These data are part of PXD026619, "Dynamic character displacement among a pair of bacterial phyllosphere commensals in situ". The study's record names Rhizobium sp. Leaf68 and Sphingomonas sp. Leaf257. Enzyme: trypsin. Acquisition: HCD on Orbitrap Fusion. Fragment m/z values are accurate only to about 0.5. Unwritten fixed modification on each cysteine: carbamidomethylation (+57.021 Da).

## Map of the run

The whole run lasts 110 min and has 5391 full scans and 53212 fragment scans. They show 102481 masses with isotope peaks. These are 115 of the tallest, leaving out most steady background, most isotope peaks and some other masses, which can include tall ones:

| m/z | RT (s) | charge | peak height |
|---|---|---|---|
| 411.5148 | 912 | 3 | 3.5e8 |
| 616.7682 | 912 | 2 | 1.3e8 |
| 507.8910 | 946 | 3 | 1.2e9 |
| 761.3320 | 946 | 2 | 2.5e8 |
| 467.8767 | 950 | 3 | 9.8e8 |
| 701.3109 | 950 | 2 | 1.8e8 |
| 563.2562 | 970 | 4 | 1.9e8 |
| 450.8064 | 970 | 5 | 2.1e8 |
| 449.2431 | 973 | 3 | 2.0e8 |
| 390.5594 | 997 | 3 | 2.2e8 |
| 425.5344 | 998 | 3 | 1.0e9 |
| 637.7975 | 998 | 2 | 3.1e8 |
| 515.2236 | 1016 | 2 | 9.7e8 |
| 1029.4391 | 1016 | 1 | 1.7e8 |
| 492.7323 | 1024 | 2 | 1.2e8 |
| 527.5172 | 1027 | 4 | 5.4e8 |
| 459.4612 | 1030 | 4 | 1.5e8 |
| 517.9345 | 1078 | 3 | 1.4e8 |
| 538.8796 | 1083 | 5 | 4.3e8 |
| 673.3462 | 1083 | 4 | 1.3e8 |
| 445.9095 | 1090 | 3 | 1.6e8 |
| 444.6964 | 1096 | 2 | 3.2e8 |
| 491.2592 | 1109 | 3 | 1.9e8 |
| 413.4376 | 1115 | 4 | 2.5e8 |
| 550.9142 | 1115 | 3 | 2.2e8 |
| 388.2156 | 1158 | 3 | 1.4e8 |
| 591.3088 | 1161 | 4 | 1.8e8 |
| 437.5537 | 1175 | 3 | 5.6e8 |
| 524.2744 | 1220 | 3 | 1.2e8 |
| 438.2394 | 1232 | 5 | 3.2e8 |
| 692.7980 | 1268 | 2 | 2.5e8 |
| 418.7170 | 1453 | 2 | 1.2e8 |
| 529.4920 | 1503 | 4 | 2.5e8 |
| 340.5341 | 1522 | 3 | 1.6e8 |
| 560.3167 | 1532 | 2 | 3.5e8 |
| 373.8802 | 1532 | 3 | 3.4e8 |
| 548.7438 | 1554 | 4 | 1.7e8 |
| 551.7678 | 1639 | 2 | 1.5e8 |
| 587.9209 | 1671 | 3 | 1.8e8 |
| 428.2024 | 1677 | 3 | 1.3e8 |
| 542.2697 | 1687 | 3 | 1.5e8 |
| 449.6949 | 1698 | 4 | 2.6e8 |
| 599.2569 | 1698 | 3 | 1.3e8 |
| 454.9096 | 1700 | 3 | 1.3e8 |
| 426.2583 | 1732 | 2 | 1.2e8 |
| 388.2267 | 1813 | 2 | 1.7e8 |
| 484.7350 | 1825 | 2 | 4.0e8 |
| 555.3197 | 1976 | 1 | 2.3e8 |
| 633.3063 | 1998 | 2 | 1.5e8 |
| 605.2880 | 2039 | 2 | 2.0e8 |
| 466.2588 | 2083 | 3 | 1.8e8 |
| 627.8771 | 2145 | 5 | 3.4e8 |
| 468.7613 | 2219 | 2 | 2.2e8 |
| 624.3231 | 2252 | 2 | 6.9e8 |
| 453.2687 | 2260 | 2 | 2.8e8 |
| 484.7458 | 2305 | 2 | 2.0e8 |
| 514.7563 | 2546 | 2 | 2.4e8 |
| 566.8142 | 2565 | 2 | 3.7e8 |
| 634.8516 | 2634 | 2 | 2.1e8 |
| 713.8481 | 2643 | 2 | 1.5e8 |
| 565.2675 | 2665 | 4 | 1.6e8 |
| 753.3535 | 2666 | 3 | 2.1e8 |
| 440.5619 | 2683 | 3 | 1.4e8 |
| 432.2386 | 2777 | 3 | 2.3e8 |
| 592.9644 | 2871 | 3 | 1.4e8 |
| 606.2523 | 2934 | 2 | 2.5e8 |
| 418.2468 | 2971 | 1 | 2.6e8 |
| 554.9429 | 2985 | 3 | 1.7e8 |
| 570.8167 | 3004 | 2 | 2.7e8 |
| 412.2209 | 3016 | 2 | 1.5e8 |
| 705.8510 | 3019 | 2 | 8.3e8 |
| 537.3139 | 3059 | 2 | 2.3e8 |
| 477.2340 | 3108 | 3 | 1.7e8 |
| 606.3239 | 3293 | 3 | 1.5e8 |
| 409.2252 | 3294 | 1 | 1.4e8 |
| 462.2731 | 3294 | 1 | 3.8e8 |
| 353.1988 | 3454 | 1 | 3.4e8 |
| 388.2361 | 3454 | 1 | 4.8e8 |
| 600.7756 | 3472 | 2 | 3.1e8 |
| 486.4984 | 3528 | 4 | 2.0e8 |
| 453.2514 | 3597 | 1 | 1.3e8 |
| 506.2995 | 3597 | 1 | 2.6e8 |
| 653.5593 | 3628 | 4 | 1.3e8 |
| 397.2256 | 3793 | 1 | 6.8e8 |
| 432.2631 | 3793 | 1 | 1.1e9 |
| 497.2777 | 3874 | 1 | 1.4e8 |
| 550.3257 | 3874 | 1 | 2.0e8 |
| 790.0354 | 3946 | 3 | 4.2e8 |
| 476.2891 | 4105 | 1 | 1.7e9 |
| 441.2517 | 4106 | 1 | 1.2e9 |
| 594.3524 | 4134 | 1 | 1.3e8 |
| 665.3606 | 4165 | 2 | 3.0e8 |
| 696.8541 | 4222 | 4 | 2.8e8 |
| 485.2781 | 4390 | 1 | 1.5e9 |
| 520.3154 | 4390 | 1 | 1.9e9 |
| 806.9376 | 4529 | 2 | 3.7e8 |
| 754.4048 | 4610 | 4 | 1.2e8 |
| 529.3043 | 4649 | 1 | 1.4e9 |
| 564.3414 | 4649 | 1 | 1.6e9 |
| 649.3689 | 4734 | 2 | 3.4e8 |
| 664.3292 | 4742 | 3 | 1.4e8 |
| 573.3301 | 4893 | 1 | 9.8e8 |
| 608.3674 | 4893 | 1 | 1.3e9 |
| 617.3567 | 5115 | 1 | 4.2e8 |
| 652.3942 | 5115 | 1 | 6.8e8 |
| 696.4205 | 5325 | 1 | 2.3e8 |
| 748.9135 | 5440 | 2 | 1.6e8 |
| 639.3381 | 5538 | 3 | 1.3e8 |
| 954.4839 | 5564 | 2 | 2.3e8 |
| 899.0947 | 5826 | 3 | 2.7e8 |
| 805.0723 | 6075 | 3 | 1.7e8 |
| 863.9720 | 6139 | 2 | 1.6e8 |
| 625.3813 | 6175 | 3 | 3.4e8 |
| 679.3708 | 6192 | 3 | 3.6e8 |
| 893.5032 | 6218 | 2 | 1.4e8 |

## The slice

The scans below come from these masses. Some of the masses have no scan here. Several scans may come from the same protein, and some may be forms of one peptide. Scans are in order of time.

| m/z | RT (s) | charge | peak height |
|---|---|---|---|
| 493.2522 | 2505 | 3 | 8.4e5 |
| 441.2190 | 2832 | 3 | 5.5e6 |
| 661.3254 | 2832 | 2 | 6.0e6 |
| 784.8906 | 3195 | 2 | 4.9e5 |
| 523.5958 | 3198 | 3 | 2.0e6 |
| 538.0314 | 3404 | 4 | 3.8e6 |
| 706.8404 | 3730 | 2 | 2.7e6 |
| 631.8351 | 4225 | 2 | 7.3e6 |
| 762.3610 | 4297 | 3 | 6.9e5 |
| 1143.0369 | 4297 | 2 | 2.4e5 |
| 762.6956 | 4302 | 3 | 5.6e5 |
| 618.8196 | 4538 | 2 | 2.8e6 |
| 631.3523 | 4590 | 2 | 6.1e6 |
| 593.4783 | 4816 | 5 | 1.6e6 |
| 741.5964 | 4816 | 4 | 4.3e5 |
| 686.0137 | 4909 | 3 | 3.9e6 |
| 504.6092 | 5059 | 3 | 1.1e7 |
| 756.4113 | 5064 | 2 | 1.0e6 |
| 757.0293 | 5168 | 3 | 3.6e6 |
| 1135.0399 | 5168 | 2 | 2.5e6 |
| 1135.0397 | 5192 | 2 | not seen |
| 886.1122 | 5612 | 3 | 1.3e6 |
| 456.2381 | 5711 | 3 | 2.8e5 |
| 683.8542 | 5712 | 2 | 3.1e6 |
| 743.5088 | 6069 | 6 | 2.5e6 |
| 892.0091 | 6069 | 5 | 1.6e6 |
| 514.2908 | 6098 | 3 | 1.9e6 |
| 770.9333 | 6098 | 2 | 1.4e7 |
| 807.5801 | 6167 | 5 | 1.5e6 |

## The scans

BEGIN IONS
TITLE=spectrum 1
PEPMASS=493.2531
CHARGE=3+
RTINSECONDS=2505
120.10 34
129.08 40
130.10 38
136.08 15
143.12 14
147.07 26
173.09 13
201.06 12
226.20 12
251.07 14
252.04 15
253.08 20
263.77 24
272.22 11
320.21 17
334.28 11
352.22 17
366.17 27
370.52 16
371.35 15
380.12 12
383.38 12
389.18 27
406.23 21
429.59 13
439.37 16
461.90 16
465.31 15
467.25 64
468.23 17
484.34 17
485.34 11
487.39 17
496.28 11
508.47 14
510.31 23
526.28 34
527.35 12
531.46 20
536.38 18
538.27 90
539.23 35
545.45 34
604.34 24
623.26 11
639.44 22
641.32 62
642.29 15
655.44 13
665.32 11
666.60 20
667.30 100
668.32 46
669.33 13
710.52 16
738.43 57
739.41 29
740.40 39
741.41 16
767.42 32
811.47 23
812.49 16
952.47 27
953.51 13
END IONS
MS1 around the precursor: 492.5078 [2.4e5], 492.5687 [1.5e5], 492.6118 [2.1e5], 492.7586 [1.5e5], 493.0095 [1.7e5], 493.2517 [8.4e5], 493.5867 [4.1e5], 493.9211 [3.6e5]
Peptide call: RYFAEAVDHLEK (very strong)
Labelled peaks: 667.30 [b5]; 538.27 [b4]; 467.25 [b3]; 641.32 [y5]; 738.43 [b6]; 668.32 [b5 iso1]; 129.08 [a1 or y1-H2O]; 740.40 [y6]; 539.23 [b4 iso1]; 526.28 [y4]; 545.45 [b9²⁺]; 120.10 [Imm-F]; 739.41 [b6 iso1]; 952.47 [b8]; 389.18 [y3]; 147.07 [y1]; 263.77 [y4²⁺]; 510.31 [a4]; 811.47 [y7]; 406.23 [y7²⁺]; 666.60 [b11²⁺]; 536.38 [b9-H2O²⁺]; 468.23 [b3 iso1]; 320.21 [b2]; 487.39 [precursor-H2O³⁺]; 741.41 [y6 iso1]; 642.29 [y5 iso1]; 136.08 [Imm-Y]; 953.51 [b8 iso1]; 527.35 [y4 iso1]; 334.28 [b5²⁺]

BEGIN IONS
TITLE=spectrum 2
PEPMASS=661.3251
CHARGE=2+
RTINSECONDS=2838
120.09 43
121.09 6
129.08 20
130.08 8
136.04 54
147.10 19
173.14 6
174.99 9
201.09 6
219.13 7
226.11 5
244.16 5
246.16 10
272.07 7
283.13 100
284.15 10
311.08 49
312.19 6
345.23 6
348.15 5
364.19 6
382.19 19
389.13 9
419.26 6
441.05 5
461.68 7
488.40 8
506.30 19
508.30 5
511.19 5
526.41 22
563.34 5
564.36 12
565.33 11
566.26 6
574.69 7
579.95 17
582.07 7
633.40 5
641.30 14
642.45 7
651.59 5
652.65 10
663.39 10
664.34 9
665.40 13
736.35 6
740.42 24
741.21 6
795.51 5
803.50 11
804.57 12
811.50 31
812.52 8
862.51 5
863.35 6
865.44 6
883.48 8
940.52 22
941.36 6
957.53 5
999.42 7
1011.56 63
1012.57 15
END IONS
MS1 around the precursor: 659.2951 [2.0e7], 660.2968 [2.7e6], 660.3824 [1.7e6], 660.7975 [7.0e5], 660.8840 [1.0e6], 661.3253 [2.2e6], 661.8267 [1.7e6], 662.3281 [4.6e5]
Compared with scan 1, this peptide measures about 156.10 Da lighter. Recurring here: scan 1's y1, y3, y4, y5, y6 and y7. Moved by the same mass: that scan's b3 to 311.08 (b2 here), b4 to 382.19 (b3 here), b5 to 511.19 (b4 here).
Peptide call: YFAEAVDHLEK (very strong)
Labelled peaks: 283.13 [a2]; 1011.56 [y9]; 311.08 [b2]; 120.09 [Imm-F]; 811.50 [y7]; 740.42 [y6]; 526.41 [y4]; 940.52 [y8]; 129.08 [y1-H2O]; 382.19 [b3]; 506.30 [y9²⁺]; 147.10 [y1]; 579.95 [y10²⁺]; 1012.57 [y9 iso1]; 641.30 [y5]; 564.36 [b5-H2O]; 652.65 [precursor-H2O²⁺]; 663.39 [b6-H2O]; 389.13 [y3]; 812.52 [y7 iso1]; 642.45 [y5 iso1]; 364.19 [b3-H2O]; 941.36 [y8 iso1]; 511.19 [b4]; 508.30 [y4-H2O]

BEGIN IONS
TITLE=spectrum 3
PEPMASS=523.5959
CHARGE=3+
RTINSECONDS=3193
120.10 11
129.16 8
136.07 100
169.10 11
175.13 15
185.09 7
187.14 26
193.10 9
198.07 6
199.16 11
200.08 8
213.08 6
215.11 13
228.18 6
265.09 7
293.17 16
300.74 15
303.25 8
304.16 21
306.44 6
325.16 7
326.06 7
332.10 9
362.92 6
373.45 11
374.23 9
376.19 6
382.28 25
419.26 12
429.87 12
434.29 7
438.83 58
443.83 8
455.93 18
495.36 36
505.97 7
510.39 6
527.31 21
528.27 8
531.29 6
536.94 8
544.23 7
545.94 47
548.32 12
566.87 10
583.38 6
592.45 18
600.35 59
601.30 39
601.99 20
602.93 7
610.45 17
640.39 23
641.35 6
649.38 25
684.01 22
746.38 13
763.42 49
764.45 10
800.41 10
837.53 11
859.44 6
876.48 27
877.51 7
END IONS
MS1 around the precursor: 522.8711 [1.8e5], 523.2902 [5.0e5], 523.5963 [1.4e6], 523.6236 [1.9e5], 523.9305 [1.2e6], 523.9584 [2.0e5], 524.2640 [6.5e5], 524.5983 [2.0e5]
Peptide call: EGYETLLNTNMKR (very strong)
Labelled peaks: 136.07 [Imm-Y]; 438.83 [y7²⁺]; 763.42 [y6]; 545.94 [y9²⁺]; 495.36 [y8²⁺]; 876.48 [y7]; 187.14 [b2]; 382.28 [y6²⁺]; 649.38 [y5]; 610.45 [y10²⁺]; 293.17 [y7³⁺]; 175.13 [y1]; 746.38 [y6-NH3]; 548.32 [y4]; 429.87 [y7-H2O²⁺]; 169.10 [b2-H2O]; 764.45 [y6 iso1]; 332.10 [b3-H2O]; 303.25 [y2]; 536.94 [y9-H2O²⁺]; 877.51 [y7 iso1]; 434.29 [y3]; 859.44 [y7-NH3]; 531.29 [y4-NH3]

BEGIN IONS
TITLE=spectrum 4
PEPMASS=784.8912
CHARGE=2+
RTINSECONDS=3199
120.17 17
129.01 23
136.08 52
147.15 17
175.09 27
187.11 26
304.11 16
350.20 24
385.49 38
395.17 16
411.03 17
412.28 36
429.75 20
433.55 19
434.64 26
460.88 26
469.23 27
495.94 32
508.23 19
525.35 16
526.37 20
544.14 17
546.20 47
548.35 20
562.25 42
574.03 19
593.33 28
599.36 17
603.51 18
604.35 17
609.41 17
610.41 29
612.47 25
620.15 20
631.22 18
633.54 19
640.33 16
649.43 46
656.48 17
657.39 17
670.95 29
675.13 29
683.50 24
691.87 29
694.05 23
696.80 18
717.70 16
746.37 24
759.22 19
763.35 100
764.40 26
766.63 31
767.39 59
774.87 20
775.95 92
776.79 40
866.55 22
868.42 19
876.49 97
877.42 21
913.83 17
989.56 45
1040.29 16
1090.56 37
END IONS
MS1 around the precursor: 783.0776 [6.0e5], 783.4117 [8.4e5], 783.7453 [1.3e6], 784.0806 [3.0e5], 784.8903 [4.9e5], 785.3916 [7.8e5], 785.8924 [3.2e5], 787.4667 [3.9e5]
Same neutral mass as scan 3, in a different charge state and at about the same time. Recurring here: scan 3's b2, y1, y4, y5, y6, y7, y9²⁺ and y10²⁺.
Peptide call: EGYETLLNTNMKR (very strong)
Labelled peaks: 763.35 [y6]; 876.49 [y7]; 775.95 [precursor-H2O²⁺]; 136.08 [Imm-Y]; 546.20 [y9²⁺]; 649.43 [y5]; 989.56 [y8]; 562.25 [b5-H2O]; 1090.56 [y9]; 610.41 [y10²⁺]; 691.87 [y11²⁺]; 175.09 [y1]; 764.40 [y6 iso1]; 187.11 [b2]; 350.20 [b3]; 746.37 [y6-NH3]; 877.42 [y7 iso1]; 548.35 [y4]

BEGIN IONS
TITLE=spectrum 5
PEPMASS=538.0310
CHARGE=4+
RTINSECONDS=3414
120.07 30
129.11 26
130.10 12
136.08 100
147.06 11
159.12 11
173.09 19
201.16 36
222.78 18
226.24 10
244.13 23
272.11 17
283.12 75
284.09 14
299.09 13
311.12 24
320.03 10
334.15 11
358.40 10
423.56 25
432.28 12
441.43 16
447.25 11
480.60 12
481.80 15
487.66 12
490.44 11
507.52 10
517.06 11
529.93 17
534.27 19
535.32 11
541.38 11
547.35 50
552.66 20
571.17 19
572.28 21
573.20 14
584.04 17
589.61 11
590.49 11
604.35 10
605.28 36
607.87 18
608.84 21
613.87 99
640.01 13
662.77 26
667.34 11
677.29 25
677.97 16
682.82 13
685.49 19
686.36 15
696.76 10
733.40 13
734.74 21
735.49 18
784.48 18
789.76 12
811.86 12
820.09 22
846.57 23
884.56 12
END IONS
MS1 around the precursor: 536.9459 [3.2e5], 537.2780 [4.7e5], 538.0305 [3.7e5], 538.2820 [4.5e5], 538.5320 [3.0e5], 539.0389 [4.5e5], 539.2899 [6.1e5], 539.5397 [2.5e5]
Peptide call: YFAEAVDHLEKLQASSGRK (very strong)
Labelled peaks: 136.08 [Imm-Y]; 613.87 [y17³⁺]; 283.12 [a2]; 547.35 [y15³⁺]; 605.28 [y6]; 120.07 [Imm-F]; 129.11 [y1-H2O]; 677.29 [y12²⁺]; 311.12 [b2]; 846.57 [y8]; 820.09 [y15²⁺]; 608.84 [y11²⁺]; 534.27 [y5]; 784.48 [y14²⁺]; 733.40 [y7]; 884.56 [y16²⁺]; 447.25 [y4]; 147.06 [y1]

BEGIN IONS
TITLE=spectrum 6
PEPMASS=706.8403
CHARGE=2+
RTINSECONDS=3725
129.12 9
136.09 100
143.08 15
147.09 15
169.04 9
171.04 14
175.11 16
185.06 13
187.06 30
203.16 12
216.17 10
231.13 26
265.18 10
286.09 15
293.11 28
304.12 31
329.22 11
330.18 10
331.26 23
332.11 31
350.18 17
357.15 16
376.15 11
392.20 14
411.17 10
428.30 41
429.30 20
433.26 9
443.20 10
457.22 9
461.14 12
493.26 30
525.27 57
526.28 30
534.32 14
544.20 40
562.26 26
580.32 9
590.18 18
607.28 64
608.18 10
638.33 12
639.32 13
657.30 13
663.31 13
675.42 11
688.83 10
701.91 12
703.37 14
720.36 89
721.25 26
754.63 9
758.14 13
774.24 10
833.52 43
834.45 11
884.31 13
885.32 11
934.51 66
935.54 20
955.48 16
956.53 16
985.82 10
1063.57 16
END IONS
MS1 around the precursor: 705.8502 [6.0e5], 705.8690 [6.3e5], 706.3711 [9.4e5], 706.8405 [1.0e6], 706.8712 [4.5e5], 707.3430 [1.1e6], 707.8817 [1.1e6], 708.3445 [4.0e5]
Relative to scan 3, the neutral mass is about 156.10 Da lighter. Recurring here: scan 3's b2. Moved by the same mass: scan 3's y2 to 147.09 (y1 here), y4 to 392.20 (y3 here), y5 to 493.26 (y4 here), y6 to 607.28 (y5 here), y7 to 720.36 (y6 here).
Peptide call: EGYETLLNTNMK (very strong)
Labelled peaks: 136.09 [Imm-Y]; 720.36 [y6]; 934.51 [y8]; 607.28 [y5]; 833.52 [y7]; 332.11 [b3-H2O]; 493.26 [y4]; 187.06 [b2]; 721.25 [y6 iso1]; 562.26 [b5-H2O]; 935.54 [y8 iso1]; 350.18 [b3]; 1063.57 [y9]; 147.09 [y1]; 703.37 [y6-NH3]; 392.20 [y3]; 461.14 [b4-H2O]; 834.45 [y7 iso1]; 608.18 [y5 iso1]; 169.04 [b2-H2O]; 129.12 [y1-H2O]; 580.32 [b5]

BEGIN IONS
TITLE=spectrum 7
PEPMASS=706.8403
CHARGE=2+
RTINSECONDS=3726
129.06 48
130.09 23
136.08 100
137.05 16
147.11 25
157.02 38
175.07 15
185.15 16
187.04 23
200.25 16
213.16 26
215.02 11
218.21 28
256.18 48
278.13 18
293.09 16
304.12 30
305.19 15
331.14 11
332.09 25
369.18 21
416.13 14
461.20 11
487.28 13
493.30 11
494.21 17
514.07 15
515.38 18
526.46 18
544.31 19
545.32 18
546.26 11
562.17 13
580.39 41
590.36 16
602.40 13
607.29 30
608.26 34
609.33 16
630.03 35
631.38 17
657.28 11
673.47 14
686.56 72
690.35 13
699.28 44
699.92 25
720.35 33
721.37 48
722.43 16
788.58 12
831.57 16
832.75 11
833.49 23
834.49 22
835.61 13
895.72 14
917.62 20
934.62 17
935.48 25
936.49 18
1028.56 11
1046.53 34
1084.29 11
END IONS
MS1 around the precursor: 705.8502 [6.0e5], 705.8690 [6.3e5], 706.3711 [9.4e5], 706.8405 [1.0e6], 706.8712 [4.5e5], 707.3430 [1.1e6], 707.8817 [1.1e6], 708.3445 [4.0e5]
The same precursor as scan 6 and at about the same time. Shared peaks include scan 6's b2, b5, y1, y4, y5, y6, y7 and y8.
Peptide call: EGYETLLNTNMK (very strong)
Labelled peaks: 136.08 [Imm-Y]; 129.06 [y1-H2O]; 580.39 [b5]; 1046.53 [y9-NH3]; 720.35 [y6]; 607.29 [y5]; 332.09 [b3-H2O]; 147.11 [y1]; 187.04 [b2]; 833.49 [y7]; 278.13 [y2]; 934.62 [y8]; 562.17 [b5-H2O]; 461.20 [b4-H2O]; 493.30 [y4]

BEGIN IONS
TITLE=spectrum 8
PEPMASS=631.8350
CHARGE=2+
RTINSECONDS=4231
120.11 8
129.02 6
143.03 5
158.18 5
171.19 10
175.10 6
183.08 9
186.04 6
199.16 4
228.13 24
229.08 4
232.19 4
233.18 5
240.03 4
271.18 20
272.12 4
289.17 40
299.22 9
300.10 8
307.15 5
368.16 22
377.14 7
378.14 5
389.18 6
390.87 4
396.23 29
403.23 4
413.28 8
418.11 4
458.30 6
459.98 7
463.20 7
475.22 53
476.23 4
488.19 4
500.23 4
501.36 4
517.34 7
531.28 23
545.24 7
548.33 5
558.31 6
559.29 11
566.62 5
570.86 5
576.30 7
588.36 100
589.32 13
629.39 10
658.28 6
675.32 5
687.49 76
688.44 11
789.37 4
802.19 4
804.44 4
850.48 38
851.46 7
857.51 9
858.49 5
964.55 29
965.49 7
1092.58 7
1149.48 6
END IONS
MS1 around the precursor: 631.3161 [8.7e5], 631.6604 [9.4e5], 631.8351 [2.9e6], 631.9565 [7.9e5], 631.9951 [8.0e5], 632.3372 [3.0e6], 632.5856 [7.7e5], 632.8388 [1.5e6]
Peptide call: LGGANYVLWGGR (very strong)
Labelled peaks: 588.36 [y5]; 687.49 [y6]; 475.22 [y4]; 289.17 [y3]; 850.48 [y7]; 396.23 [b5-NH3]; 964.55 [y8]; 228.13 [b3]; 271.18 [a4 or y3-H2O]; 589.32 [y5 iso1]; 688.44 [y6 iso1]; 559.29 [b6-NH3]; 171.19 [b2]; 299.22 [b4]; 413.28 [b5]; 965.49 [y8 iso1]; 1092.58 [y10]; 851.46 [y7 iso1]; 576.30 [b6]; 175.10 [y1]; 558.31 [b6-H2O]; 458.30 [y4-NH3]; 658.28 [b7-NH3]; 548.33 [a6]; 675.32 [b7]; 158.18 [y1-NH3]; 232.19 [y2]; 476.23 [y4 iso1]

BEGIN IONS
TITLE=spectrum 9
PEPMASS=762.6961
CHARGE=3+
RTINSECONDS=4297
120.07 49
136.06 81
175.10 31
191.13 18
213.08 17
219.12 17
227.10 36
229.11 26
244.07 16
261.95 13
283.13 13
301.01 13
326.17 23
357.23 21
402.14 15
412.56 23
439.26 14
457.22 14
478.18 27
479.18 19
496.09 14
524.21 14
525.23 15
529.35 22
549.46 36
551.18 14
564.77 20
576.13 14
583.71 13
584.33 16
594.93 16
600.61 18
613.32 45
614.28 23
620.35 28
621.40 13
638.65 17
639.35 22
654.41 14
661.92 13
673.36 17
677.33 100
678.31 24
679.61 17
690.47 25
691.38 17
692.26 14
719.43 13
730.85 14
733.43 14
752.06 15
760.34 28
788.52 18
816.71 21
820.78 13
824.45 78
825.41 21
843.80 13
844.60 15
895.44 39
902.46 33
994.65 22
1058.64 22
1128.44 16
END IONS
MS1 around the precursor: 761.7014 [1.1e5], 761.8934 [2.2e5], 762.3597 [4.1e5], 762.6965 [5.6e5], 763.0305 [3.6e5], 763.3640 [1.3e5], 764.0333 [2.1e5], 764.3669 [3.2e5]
Peptide call: FAAGGATNPDPEVYAFGAM[+15.9949]QVR picked at isotope +1 (very strong)
Labelled peaks: 677.33 [y6]; 136.06 [Imm-Y]; 824.45 [y7]; 120.07 [Imm-F]; 895.44 [y8]; 549.46 [y4]; 902.46 [b10]; 175.10 [y1]; 620.35 [y5]; 690.47 [b8]; 678.31 [y6 iso1]; 1058.64 [y9]; 825.41 [y7 iso1]; 564.77 [b12²⁺]; 191.13 [a2]; 219.12 [b2]; 673.36 [b8-NH3]; 1128.44 [b12]; 402.14 [y3]; 457.22 [b6-H2O]; 621.40 [y5 iso1]

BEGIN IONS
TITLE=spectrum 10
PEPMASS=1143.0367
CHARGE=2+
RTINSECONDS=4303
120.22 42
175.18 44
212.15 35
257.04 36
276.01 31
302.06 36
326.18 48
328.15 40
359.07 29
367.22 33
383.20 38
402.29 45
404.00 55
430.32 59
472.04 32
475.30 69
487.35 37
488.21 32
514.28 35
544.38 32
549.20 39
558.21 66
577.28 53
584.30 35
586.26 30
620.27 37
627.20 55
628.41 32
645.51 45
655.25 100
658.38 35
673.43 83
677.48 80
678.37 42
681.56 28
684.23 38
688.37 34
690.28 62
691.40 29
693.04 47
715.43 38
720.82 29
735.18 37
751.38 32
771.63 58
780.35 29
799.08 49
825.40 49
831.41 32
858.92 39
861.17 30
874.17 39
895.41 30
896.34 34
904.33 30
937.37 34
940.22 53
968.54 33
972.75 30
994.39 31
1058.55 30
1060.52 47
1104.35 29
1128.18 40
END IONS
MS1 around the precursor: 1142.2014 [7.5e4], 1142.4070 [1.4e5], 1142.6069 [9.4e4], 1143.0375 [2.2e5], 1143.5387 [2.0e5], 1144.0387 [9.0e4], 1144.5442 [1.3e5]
Peptide call: FAAGGATNPDPEVYAFGAM[+15.9949]QVR (very strong)
Labelled peaks: 677.48 [y6]; 475.30 [b6]; 690.28 [b8]; 402.29 [y3]; 175.18 [y1]; 678.37 [y6 iso1]; 549.20 [y4]; 620.27 [y5]; 895.41 [y8]; 1058.55 [y9]; 691.40 [b8 iso1]

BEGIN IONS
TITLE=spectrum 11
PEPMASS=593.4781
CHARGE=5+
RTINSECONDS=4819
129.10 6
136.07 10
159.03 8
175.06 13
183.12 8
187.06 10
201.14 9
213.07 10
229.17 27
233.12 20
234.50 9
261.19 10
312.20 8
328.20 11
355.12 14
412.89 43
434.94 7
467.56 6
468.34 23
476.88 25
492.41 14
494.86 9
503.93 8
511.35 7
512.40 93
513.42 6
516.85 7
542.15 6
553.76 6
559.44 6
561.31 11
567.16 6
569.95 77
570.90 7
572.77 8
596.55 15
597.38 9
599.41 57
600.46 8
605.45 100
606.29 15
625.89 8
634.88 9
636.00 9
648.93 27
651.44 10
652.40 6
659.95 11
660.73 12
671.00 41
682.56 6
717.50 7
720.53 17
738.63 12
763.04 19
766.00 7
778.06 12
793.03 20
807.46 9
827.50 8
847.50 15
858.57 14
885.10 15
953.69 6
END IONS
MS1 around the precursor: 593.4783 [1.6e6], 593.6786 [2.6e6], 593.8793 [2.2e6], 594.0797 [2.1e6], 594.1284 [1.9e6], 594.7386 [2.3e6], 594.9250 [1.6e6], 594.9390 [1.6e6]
Peptide call: LDVPYYCFHDVDVMADAQGVAEHRR (very strong)
Labelled peaks: 605.45 [y11²⁺]; 512.40 [y9²⁺]; 569.95 [y10²⁺]; 412.89 [y7²⁺]; 671.00 [y12²⁺]; 229.17 [b2]; 476.88 [y8²⁺]; 468.34 [y3]; 793.03 [y20³⁺]; 763.04 [b12²⁺]; 720.53 [y13²⁺]; 885.10 [y16²⁺]; 175.06 [y1]; 778.06 [y14²⁺]; 738.63 [y19³⁺]; 328.20 [b3]; 136.07 [Imm-Y]; 651.44 [y5-NH3]; 807.46 [y7-NH3]; 201.14 [a2]; 827.50 [y15²⁺]; 953.69 [y17²⁺]

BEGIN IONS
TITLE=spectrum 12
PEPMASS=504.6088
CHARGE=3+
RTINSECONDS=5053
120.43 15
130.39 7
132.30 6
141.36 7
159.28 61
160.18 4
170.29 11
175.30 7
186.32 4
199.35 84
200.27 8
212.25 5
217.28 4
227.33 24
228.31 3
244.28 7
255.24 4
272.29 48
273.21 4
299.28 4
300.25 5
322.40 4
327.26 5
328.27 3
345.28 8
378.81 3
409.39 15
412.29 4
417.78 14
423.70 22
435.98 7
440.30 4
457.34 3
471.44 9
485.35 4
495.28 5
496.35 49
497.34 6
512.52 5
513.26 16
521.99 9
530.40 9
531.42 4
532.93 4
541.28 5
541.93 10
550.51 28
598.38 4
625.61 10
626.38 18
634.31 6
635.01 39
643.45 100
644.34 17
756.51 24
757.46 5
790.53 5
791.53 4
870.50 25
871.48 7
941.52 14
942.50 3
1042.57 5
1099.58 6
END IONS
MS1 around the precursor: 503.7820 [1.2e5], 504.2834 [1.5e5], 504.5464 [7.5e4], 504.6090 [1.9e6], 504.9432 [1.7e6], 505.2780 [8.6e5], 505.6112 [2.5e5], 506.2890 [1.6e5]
Peptide call: LLWGTANLFSHPR (very strong)
Labelled peaks: 643.45 [y5]; 199.35 [a2]; 159.28 [Imm-W]; 496.35 [y4]; 272.29 [y2]; 550.51 [y10²⁺]; 870.50 [y7]; 756.51 [y6 or b7]; 227.33 [b2]; 626.38 [y5-NH3]; 644.34 [y5 iso1]; 409.39 [y3]; 941.52 [y8]; 521.99 [y9²⁺]; 471.44 [y8²⁺]; 175.30 [y1]; 871.48 [y7 iso1]; 1099.58 [y10]; 497.34 [y4 iso1]; 1042.57 [y9]; 255.24 [y2-NH3]; 942.50 [y8 iso1]

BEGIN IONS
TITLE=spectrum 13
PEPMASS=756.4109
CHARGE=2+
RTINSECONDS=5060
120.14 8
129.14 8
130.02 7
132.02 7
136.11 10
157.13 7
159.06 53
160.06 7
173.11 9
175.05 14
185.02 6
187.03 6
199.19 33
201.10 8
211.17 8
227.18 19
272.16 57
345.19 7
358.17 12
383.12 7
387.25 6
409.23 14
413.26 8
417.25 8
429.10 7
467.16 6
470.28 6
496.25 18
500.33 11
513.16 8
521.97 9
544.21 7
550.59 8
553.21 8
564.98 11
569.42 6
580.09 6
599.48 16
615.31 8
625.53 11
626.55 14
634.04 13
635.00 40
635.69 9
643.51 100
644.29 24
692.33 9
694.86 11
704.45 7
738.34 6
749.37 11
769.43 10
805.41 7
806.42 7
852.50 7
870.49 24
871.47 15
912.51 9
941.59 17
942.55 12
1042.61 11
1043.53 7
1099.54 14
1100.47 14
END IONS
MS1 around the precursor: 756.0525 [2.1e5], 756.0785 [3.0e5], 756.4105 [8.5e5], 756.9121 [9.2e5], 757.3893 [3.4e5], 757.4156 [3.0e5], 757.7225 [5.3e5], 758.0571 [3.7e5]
Same neutral mass as scan 12, at another charge and at about the same time. Recurring here: scan 12's y3, y4, y7, y8, y9, y9²⁺, y10 and y10²⁺.
Peptide call: LLWGTANLFSHPR (very strong)
Labelled peaks: 643.51 [y11²⁺ or y5]; 272.16 [y2]; 159.06 [Imm-W]; 199.19 [a2]; 870.49 [y7]; 227.18 [b2]; 496.25 [y4]; 941.59 [y8]; 871.47 [y7 iso1]; 409.23 [y3]; 1099.54 [y10]; 175.05 [y1]; 942.55 [y8 iso1]; 1042.61 [y9]; 521.97 [y9²⁺]; 550.59 [y10²⁺]; 553.21 [b5-H2O]; 120.14 [Imm-F]; 413.26 [b3]; 1043.53 [y9 iso1]; 157.13 [y1-H2O]; 470.28 [b4]

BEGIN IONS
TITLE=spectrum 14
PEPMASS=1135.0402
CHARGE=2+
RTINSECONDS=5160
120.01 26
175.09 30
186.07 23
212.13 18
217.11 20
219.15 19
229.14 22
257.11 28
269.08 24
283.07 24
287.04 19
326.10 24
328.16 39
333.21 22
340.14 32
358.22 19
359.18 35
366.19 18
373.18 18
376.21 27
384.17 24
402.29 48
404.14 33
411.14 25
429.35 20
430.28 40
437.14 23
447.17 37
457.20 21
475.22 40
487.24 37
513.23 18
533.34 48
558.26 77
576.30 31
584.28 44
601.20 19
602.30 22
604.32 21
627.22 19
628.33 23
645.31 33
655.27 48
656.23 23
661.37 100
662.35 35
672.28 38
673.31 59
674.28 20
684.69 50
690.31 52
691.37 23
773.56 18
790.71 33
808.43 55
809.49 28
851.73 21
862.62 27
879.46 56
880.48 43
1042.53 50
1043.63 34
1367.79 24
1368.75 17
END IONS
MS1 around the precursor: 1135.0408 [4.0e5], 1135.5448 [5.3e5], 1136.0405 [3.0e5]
Compared with scan 10, the neutral mass is about 15.99 Da lighter. Shared peaks include that scan's b6, b8, y1 and y3. Shifted by that mass: scan 10's y4 to 533.34, y5 to 604.32, y6 to 661.37, y8 to 879.46, y9 to 1042.53.
Peptide call: FAAGGATNPDPEVYAFGAMQVR (very strong)
Labelled peaks: 661.37 [y6]; 558.26 [b7-H2O]; 673.31 [b8-NH3]; 879.46 [y8]; 808.43 [y7]; 690.31 [b8]; 684.69 [y12²⁺]; 1042.53 [y9]; 402.29 [y3]; 533.34 [y4]; 475.22 [b6]; 672.28 [b8-H2O]; 662.35 [y6 iso1]; 1043.63 [y9 iso1]; 790.71 [y14²⁺]; 404.14 [b5]; 576.30 [b7]; 175.09 [y1]; 257.11 [y2-NH3]; 809.49 [y7 iso1]; 376.21 [a5]; 384.17 [y3-H2O]; 1367.79 [y12]; 691.37 [b8 iso1]; 604.32 [y5]; 457.20 [b6-H2O]; 674.28 [b8-NH3 iso1]; 219.15 [b2]; 1368.75 [y12 iso1]

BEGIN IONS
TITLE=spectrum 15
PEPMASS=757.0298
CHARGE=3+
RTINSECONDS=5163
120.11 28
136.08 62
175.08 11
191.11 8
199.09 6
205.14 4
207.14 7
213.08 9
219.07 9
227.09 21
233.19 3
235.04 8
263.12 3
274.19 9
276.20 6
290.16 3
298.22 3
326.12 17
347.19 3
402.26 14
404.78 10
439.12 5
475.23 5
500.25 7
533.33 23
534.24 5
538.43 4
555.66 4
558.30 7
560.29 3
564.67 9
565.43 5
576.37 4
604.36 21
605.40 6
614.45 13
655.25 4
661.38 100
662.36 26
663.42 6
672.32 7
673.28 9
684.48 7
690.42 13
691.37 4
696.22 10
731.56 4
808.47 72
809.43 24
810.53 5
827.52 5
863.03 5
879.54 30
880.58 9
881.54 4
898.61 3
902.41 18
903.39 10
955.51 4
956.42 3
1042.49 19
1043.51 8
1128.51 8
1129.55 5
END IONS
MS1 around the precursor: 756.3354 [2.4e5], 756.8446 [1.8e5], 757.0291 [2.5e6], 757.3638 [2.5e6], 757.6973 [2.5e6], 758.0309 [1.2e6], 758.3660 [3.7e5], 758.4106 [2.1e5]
The same neutral mass as scan 14, in a different charge state and at about the same time. Shared peaks include scan 14's y3, y4, y5, y6, y7, y8, y9 and y12²⁺.
Peptide call: FAAGGATNPDPEVYAFGAMQVR (very strong)
Labelled peaks: 661.38 [y6]; 808.47 [y7]; 136.08 [Imm-Y]; 879.54 [y8]; 120.11 [Imm-F]; 809.43 [y7 iso1]; 533.33 [y4]; 604.36 [y5]; 1042.49 [y9]; 902.41 [b10]; 402.26 [y3]; 614.45 [b13²⁺]; 690.42 [b8]; 175.08 [y1]; 696.22 [b14²⁺]; 903.39 [b10 iso1]; 404.78 [y7²⁺]; 880.58 [y8 iso1]; 219.07 [b2]; 564.67 [b12²⁺]; 673.28 [b8-NH3]; 274.19 [y2]; 191.11 [a2]; 1128.51 [b12]; 1043.51 [y9 iso1]; 672.32 [b8-H2O]; 558.30 [b7-H2O]; 500.25 [b11²⁺]; 684.48 [y12²⁺]; 534.24 [y4 iso1]; 475.23 [b6]; 1129.55 [b12 iso1]; 691.37 [b8 iso1]; 731.56 [b15²⁺]; 576.37 [b7]; 347.19 [b4]; 290.16 [b3]

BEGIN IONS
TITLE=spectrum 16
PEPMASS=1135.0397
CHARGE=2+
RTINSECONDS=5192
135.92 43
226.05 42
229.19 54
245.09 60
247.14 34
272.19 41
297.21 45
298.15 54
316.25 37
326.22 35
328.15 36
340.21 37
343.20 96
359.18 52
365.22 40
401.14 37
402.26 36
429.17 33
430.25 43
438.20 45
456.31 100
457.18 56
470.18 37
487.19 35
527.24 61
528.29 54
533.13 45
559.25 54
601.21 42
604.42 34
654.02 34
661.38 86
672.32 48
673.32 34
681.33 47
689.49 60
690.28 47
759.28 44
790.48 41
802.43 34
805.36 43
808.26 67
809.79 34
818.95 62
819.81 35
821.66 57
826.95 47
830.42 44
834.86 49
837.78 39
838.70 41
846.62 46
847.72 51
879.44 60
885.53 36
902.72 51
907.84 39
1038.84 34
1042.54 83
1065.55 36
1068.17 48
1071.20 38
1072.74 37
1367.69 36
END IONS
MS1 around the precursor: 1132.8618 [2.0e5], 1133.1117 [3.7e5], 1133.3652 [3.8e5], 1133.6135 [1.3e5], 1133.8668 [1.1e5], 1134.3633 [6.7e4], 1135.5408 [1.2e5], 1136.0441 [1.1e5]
Same precursor as scan 14. Recurring here: scan 14's y3, y5, y6, y8, y9 and y12.
Peptide call: FAAGGATNPDPEVYAFGAMQVR (strong)
Labelled peaks: 661.38 [y6]; 1042.54 [y9]; 879.44 [y8]; 672.32 [b8-H2O]; 272.19 [b3-H2O]; 790.48 [y14²⁺ or y7-H2O]; 402.26 [y3]; 1367.69 [y12]; 604.42 [y5]

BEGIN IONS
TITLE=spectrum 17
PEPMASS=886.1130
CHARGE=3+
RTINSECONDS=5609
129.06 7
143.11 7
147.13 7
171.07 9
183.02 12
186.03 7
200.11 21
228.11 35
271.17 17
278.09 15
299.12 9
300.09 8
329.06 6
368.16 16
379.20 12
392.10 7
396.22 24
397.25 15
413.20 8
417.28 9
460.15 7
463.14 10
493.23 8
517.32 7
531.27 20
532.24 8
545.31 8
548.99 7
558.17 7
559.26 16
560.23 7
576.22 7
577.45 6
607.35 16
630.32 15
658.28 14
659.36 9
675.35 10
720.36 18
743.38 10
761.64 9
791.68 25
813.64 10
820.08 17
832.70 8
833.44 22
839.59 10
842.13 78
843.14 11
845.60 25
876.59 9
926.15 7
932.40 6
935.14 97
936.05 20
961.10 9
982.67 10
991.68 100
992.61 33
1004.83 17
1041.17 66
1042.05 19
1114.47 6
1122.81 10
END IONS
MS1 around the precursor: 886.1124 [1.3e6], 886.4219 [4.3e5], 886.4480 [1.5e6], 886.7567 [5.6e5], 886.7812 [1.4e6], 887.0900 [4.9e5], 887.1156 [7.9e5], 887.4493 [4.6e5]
Compared with scan 6, this peptide measures about 1243.65 Da heavier. Recurring here: scan 6's y1, y3, y4, y5, y6 and y7.
Peptide call: LGGANYVLWGGREGYETLLNTNMK (very strong)
Labelled peaks: 991.68 [y17²⁺]; 935.14 [y16²⁺]; 842.13 [y15²⁺]; 1041.17 [y18²⁺]; 228.11 [b3]; 396.22 [b5-NH3]; 833.44 [y7]; 200.11 [a3]; 720.36 [y6]; 271.17 [a4]; 607.35 [y5]; 559.26 [b6-NH3]; 278.09 [y2]; 658.28 [b7-NH3]; 982.67 [y17-H2O²⁺]; 675.35 [b7]; 1122.81 [y19²⁺]; 813.64 [y14²⁺]; 417.28 [y7²⁺]; 171.07 [b2]; 299.12 [b4]; 493.23 [y4]; 413.20 [b5]; 143.11 [a2]; 926.15 [y16-H2O²⁺]; 558.17 [b6-H2O]; 392.10 [y3]; 576.22 [b6]; 560.23 [b6-NH3 iso1]; 129.06 [y1-H2O]; 147.13 [y1]

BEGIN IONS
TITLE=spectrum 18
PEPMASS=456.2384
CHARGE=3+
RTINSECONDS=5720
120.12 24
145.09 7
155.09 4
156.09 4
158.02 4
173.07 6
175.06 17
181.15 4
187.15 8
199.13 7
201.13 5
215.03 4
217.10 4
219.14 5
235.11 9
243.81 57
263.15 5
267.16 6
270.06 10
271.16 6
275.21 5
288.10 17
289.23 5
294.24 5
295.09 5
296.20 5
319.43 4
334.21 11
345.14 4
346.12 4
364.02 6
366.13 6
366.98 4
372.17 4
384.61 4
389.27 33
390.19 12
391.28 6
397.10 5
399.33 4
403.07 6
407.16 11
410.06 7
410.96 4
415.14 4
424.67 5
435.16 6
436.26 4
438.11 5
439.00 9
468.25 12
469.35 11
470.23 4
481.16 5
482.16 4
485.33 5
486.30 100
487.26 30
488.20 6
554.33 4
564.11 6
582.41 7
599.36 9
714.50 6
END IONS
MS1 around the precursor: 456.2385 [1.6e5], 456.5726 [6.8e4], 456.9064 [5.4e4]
Peptide call: ATDFFADIPTIR (very strong)
Labelled peaks: 486.30 [y4]; 243.81 [y4²⁺]; 389.27 [y3]; 487.26 [y4 iso1]; 120.12 [Imm-F]; 175.06 [y1]; 288.10 [b3 or y2]; 468.25 [y4-H2O]; 407.16 [a4]; 270.06 [b3-H2O]; 599.36 [y5]; 435.16 [b4]; 173.07 [b2]; 155.09 [b2-H2O]

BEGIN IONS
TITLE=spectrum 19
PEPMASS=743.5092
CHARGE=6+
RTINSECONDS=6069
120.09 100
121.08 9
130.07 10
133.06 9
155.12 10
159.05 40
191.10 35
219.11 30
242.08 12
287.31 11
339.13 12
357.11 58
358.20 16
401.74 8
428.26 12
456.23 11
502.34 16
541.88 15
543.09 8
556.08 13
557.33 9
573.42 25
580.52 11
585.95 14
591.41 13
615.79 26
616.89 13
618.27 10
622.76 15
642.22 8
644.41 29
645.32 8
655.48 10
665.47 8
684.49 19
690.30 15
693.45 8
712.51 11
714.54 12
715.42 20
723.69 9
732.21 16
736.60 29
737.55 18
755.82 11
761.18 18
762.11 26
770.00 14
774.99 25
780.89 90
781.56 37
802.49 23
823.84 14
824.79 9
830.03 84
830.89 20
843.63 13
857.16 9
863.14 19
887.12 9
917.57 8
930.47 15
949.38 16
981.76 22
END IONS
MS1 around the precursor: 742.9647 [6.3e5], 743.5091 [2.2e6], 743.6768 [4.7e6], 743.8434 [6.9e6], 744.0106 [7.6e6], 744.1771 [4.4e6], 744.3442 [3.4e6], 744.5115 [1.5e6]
Peptide call: FAACFWHTFCWPGSDVFGGGTFNRPWHAGANDSAAAAQKR (strong)
Labelled peaks: 120.09 [Imm-F]; 780.89 [y23³⁺]; 830.03 [y24³⁺]; 159.05 [Imm-W]; 191.10 [a2]; 219.11 [b2]; 644.41 [y6]; 615.79 [y13²⁺]; 573.42 [y5]; 802.49 [y8]; 715.42 [y7]; 684.49 [y14²⁺]; 502.34 [y4]; 287.31 [y5²⁺]; 401.74 [y8²⁺]; 917.57 [y9]; 645.32 [y6 iso1]

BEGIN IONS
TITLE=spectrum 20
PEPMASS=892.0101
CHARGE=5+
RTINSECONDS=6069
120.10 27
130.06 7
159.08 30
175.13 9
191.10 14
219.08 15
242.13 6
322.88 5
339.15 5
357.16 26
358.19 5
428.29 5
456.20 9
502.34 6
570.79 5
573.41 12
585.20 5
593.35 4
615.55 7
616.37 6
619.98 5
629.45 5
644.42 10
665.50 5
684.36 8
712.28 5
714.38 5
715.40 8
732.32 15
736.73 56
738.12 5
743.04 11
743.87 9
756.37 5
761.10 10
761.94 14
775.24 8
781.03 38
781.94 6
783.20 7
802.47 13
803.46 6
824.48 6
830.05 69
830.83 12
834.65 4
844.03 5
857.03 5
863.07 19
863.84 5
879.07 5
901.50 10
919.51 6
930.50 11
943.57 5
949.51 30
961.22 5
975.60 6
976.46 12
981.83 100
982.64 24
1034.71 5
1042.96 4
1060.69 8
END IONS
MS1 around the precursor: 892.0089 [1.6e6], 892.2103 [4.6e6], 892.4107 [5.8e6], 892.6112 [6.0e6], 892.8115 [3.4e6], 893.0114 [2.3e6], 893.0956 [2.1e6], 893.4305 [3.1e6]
Same neutral mass as scan 19, at another charge and at about the same time. The peaks in common include scan 19's y4, y5, y6, y7, y8, y14²⁺, y23³⁺ and y24³⁺.
Peptide call: FAACFWHTFCWPGSDVFGGGTFNRPWHAGANDSAAAAQKR (very strong)
Labelled peaks: 981.83 [y29³⁺]; 830.05 [y24³⁺]; 781.03 [y23³⁺]; 949.51 [y28³⁺]; 159.08 [Imm-W]; 120.10 [Imm-F]; 863.07 [y25³⁺]; 219.08 [b2]; 191.10 [a2]; 761.94 [y22³⁺]; 802.47 [y8]; 573.41 [y5]; 743.04 [y21³⁺]; 644.42 [y6]; 901.50 [y26³⁺]; 175.13 [y1]; 715.40 [y7]; 684.36 [y14²⁺]; 783.20 [b6]; 502.34 [y4]; 803.46 [y8 iso1]; 322.88 [y6²⁺]; 1034.71 [y19²⁺]

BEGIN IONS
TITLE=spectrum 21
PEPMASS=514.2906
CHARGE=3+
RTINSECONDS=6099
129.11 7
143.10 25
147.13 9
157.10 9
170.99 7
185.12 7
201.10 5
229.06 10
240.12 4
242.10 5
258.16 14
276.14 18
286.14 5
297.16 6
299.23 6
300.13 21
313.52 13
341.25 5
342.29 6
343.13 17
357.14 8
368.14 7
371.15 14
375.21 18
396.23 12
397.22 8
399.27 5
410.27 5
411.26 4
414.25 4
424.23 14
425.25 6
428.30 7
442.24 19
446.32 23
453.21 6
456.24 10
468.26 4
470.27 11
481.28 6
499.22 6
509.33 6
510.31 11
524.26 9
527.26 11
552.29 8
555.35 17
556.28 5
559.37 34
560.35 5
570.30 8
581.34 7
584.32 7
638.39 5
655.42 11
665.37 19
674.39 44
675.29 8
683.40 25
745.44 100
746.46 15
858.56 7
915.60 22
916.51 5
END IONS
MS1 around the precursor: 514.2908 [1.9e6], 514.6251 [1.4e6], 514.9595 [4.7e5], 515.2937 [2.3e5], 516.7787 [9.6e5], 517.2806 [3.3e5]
Peptide call: VGGLDLAGIADLAVEK (very strong)
Labelled peaks: 745.44 [y7]; 674.39 [y6]; 559.37 [y5]; 683.40 [b8]; 446.32 [y4]; 915.60 [y9]; 442.24 [b5]; 665.37 [b8-H2O]; 276.14 [y2]; 375.21 [y3]; 555.35 [b6]; 746.46 [y7 iso1]; 424.23 [b5-H2O]; 258.16 [y2-H2O]; 655.42 [y13-H2O²⁺ or a8]; 147.13 [y1]; 157.10 [b2]; 675.29 [y6 iso1]; 428.30 [y4-H2O]; 858.56 [y8]; 342.29 [b8²⁺]; 299.23 [a4]; 556.28 [b6 iso1]; 560.35 [y5 iso1]; 916.51 [y9 iso1]; 414.25 [a5]

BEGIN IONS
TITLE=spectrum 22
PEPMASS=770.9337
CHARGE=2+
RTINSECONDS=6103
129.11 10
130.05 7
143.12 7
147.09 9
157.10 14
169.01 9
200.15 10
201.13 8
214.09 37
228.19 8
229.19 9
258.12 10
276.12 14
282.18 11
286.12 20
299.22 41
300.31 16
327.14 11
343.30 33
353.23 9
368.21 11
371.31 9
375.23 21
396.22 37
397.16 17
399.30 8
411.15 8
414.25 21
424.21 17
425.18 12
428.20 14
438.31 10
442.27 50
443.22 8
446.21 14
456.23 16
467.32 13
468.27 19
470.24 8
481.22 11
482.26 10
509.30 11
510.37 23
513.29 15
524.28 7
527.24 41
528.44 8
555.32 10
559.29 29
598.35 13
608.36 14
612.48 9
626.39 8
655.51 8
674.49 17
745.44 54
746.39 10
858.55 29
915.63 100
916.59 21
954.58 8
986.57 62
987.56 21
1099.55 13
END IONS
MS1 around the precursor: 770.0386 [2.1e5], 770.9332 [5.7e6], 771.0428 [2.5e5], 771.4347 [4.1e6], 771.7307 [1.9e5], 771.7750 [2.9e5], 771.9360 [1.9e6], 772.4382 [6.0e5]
Same neutral mass as scan 21, at another charge and at about the same time. Recurring here: that scan's y2, y3, y4, y5, y6, y7, y8 and y9.
Peptide call: VGGLDLAGIADLAVEK (very strong)
Labelled peaks: 915.63 [y9]; 986.57 [y10]; 745.44 [y7]; 442.27 [b5]; 299.22 [a4]; 527.24 [a6]; 214.09 [b3]; 858.55 [y8]; 559.29 [y5]; 987.56 [y10 iso1]; 375.23 [y3]; 916.59 [y9 iso1]; 414.25 [a5]; 424.21 [b5-H2O]; 674.49 [y6]; 157.10 [b2]; 446.21 [y4]; 276.12 [y2]; 608.36 [b7-H2O]; 598.35 [a7]; 1099.55 [y11]; 327.14 [b4]; 555.32 [b6]; 746.39 [y7 iso1]; 129.11 [a2 or y1-H2O]; 258.12 [y2-H2O]; 147.09 [y1]; 443.22 [b5 iso1]; 954.58 [a11]; 626.39 [b7]

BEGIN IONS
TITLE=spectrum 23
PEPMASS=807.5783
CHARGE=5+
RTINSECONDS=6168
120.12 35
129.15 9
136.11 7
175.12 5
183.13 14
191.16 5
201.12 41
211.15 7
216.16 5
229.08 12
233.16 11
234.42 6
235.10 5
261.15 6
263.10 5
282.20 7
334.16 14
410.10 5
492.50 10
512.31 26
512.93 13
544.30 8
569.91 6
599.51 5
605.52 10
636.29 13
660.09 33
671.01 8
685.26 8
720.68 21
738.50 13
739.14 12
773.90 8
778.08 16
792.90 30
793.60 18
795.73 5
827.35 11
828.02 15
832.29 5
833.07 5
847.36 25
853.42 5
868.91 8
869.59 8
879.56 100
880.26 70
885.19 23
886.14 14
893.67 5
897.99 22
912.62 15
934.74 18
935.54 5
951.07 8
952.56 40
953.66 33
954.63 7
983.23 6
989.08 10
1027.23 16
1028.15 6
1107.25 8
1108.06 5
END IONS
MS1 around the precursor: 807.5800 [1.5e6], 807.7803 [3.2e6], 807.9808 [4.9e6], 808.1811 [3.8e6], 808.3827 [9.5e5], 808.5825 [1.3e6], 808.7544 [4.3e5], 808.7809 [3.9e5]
Against scan 11, the neutral mass is about 1070.50 Da heavier. Shared peaks include that scan's y10²⁺, y11²⁺, y12²⁺, y13²⁺, y14²⁺, y16²⁺, y19³⁺ and y20³⁺.
Peptide call: EVAFDFFSKLDVPYYCFHDVDVMADAQGVAEHRR (very strong)
Labelled peaks: 879.56 [y22³⁺]; 201.12 [a2]; 952.56 [y8]; 120.12 [Imm-F]; 792.90 [y20³⁺]; 512.31 [y9²⁺]; 847.36 [y21³⁺]; 885.19 [y16²⁺]; 720.68 [y13²⁺]; 778.08 [y14²⁺]; 1027.23 [y18²⁺]; 912.62 [y23³⁺]; 636.29 [y17³⁺]; 738.50 [y19³⁺]; 229.08 [b2]; 827.35 [y15²⁺ or b20³⁺]; 605.52 [y11²⁺]; 685.26 [y18³⁺]; 951.07 [y24³⁺]; 1107.25 [y19²⁺]; 671.01 [y12²⁺]; 544.30 [b5-H2O]; 211.15 [b2-H2O]; 136.11 [Imm-Y]; 282.20 [b3-H2O]; 569.91 [y10²⁺]; 175.12 [y1]

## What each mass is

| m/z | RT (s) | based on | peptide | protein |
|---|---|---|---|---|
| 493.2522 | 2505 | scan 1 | RYFAEAVDHLEK | xylA |
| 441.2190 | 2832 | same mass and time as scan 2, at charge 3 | YFAEAVDHLEK | xylA |
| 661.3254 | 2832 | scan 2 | YFAEAVDHLEK | xylA |
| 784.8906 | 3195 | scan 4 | EGYETLLNTNMKR | xylA |
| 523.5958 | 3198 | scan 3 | EGYETLLNTNMKR | xylA |
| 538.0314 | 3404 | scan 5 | YFAEAVDHLEKLQASSGRK | xylA |
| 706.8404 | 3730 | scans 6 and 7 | EGYETLLNTNMK | xylA |
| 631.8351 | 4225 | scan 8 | LGGANYVLWGGR | xylA |
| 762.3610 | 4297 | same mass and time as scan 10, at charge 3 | FAAGGATNPDPEVYAFGAM[+15.9949]QVR | xylA |
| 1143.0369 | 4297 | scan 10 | FAAGGATNPDPEVYAFGAM[+15.9949]QVR | xylA |
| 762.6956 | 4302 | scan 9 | FAAGGATNPDPEVYAFGAM[+15.9949]QVR picked at isotope +1 | xylA |
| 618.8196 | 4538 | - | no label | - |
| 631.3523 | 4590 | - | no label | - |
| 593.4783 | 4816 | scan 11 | LDVPYYCFHDVDVMADAQGVAEHRR | xylA |
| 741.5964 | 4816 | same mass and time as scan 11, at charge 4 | LDVPYYCFHDVDVMADAQGVAEHRR | xylA |
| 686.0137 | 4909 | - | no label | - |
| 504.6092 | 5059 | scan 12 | LLWGTANLFSHPR | xylA |
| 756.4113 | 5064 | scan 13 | LLWGTANLFSHPR | xylA |
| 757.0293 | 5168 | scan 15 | FAAGGATNPDPEVYAFGAMQVR | xylA |
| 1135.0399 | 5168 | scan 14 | FAAGGATNPDPEVYAFGAMQVR | xylA |
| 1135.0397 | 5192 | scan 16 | FAAGGATNPDPEVYAFGAMQVR | xylA |
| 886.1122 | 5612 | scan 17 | LGGANYVLWGGREGYETLLNTNMK | xylA |
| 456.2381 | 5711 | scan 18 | ATDFFADIPTIR | xylA |
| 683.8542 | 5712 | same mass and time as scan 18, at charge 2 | ATDFFADIPTIR | xylA |
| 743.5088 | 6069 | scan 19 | FAACFWHTFCWPGSDVFGGGTFNRPWHAGANDSAAAAQKR | xylA |
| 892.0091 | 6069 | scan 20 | FAACFWHTFCWPGSDVFGGGTFNRPWHAGANDSAAAAQKR | xylA |
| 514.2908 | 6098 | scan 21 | VGGLDLAGIADLAVEK | a variant or close relative of xylA |
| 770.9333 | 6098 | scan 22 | VGGLDLAGIADLAVEK | a variant or close relative of xylA |
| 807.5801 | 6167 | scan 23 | EVAFDFFSKLDVPYYCFHDVDVMADAQGVAEHRR | xylA |

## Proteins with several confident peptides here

- Scans 1, 2, 3, 4, 5, 6, 7, 8, 9, 10, 11, 12, 13, 14, 15, 16, 17, 18, 19, 20, 21, 22 and 23: 14 peptides of Xylose isomerase (xylA, A0A147I3X3, Sphingomonas sanguinis) or of its close relatives.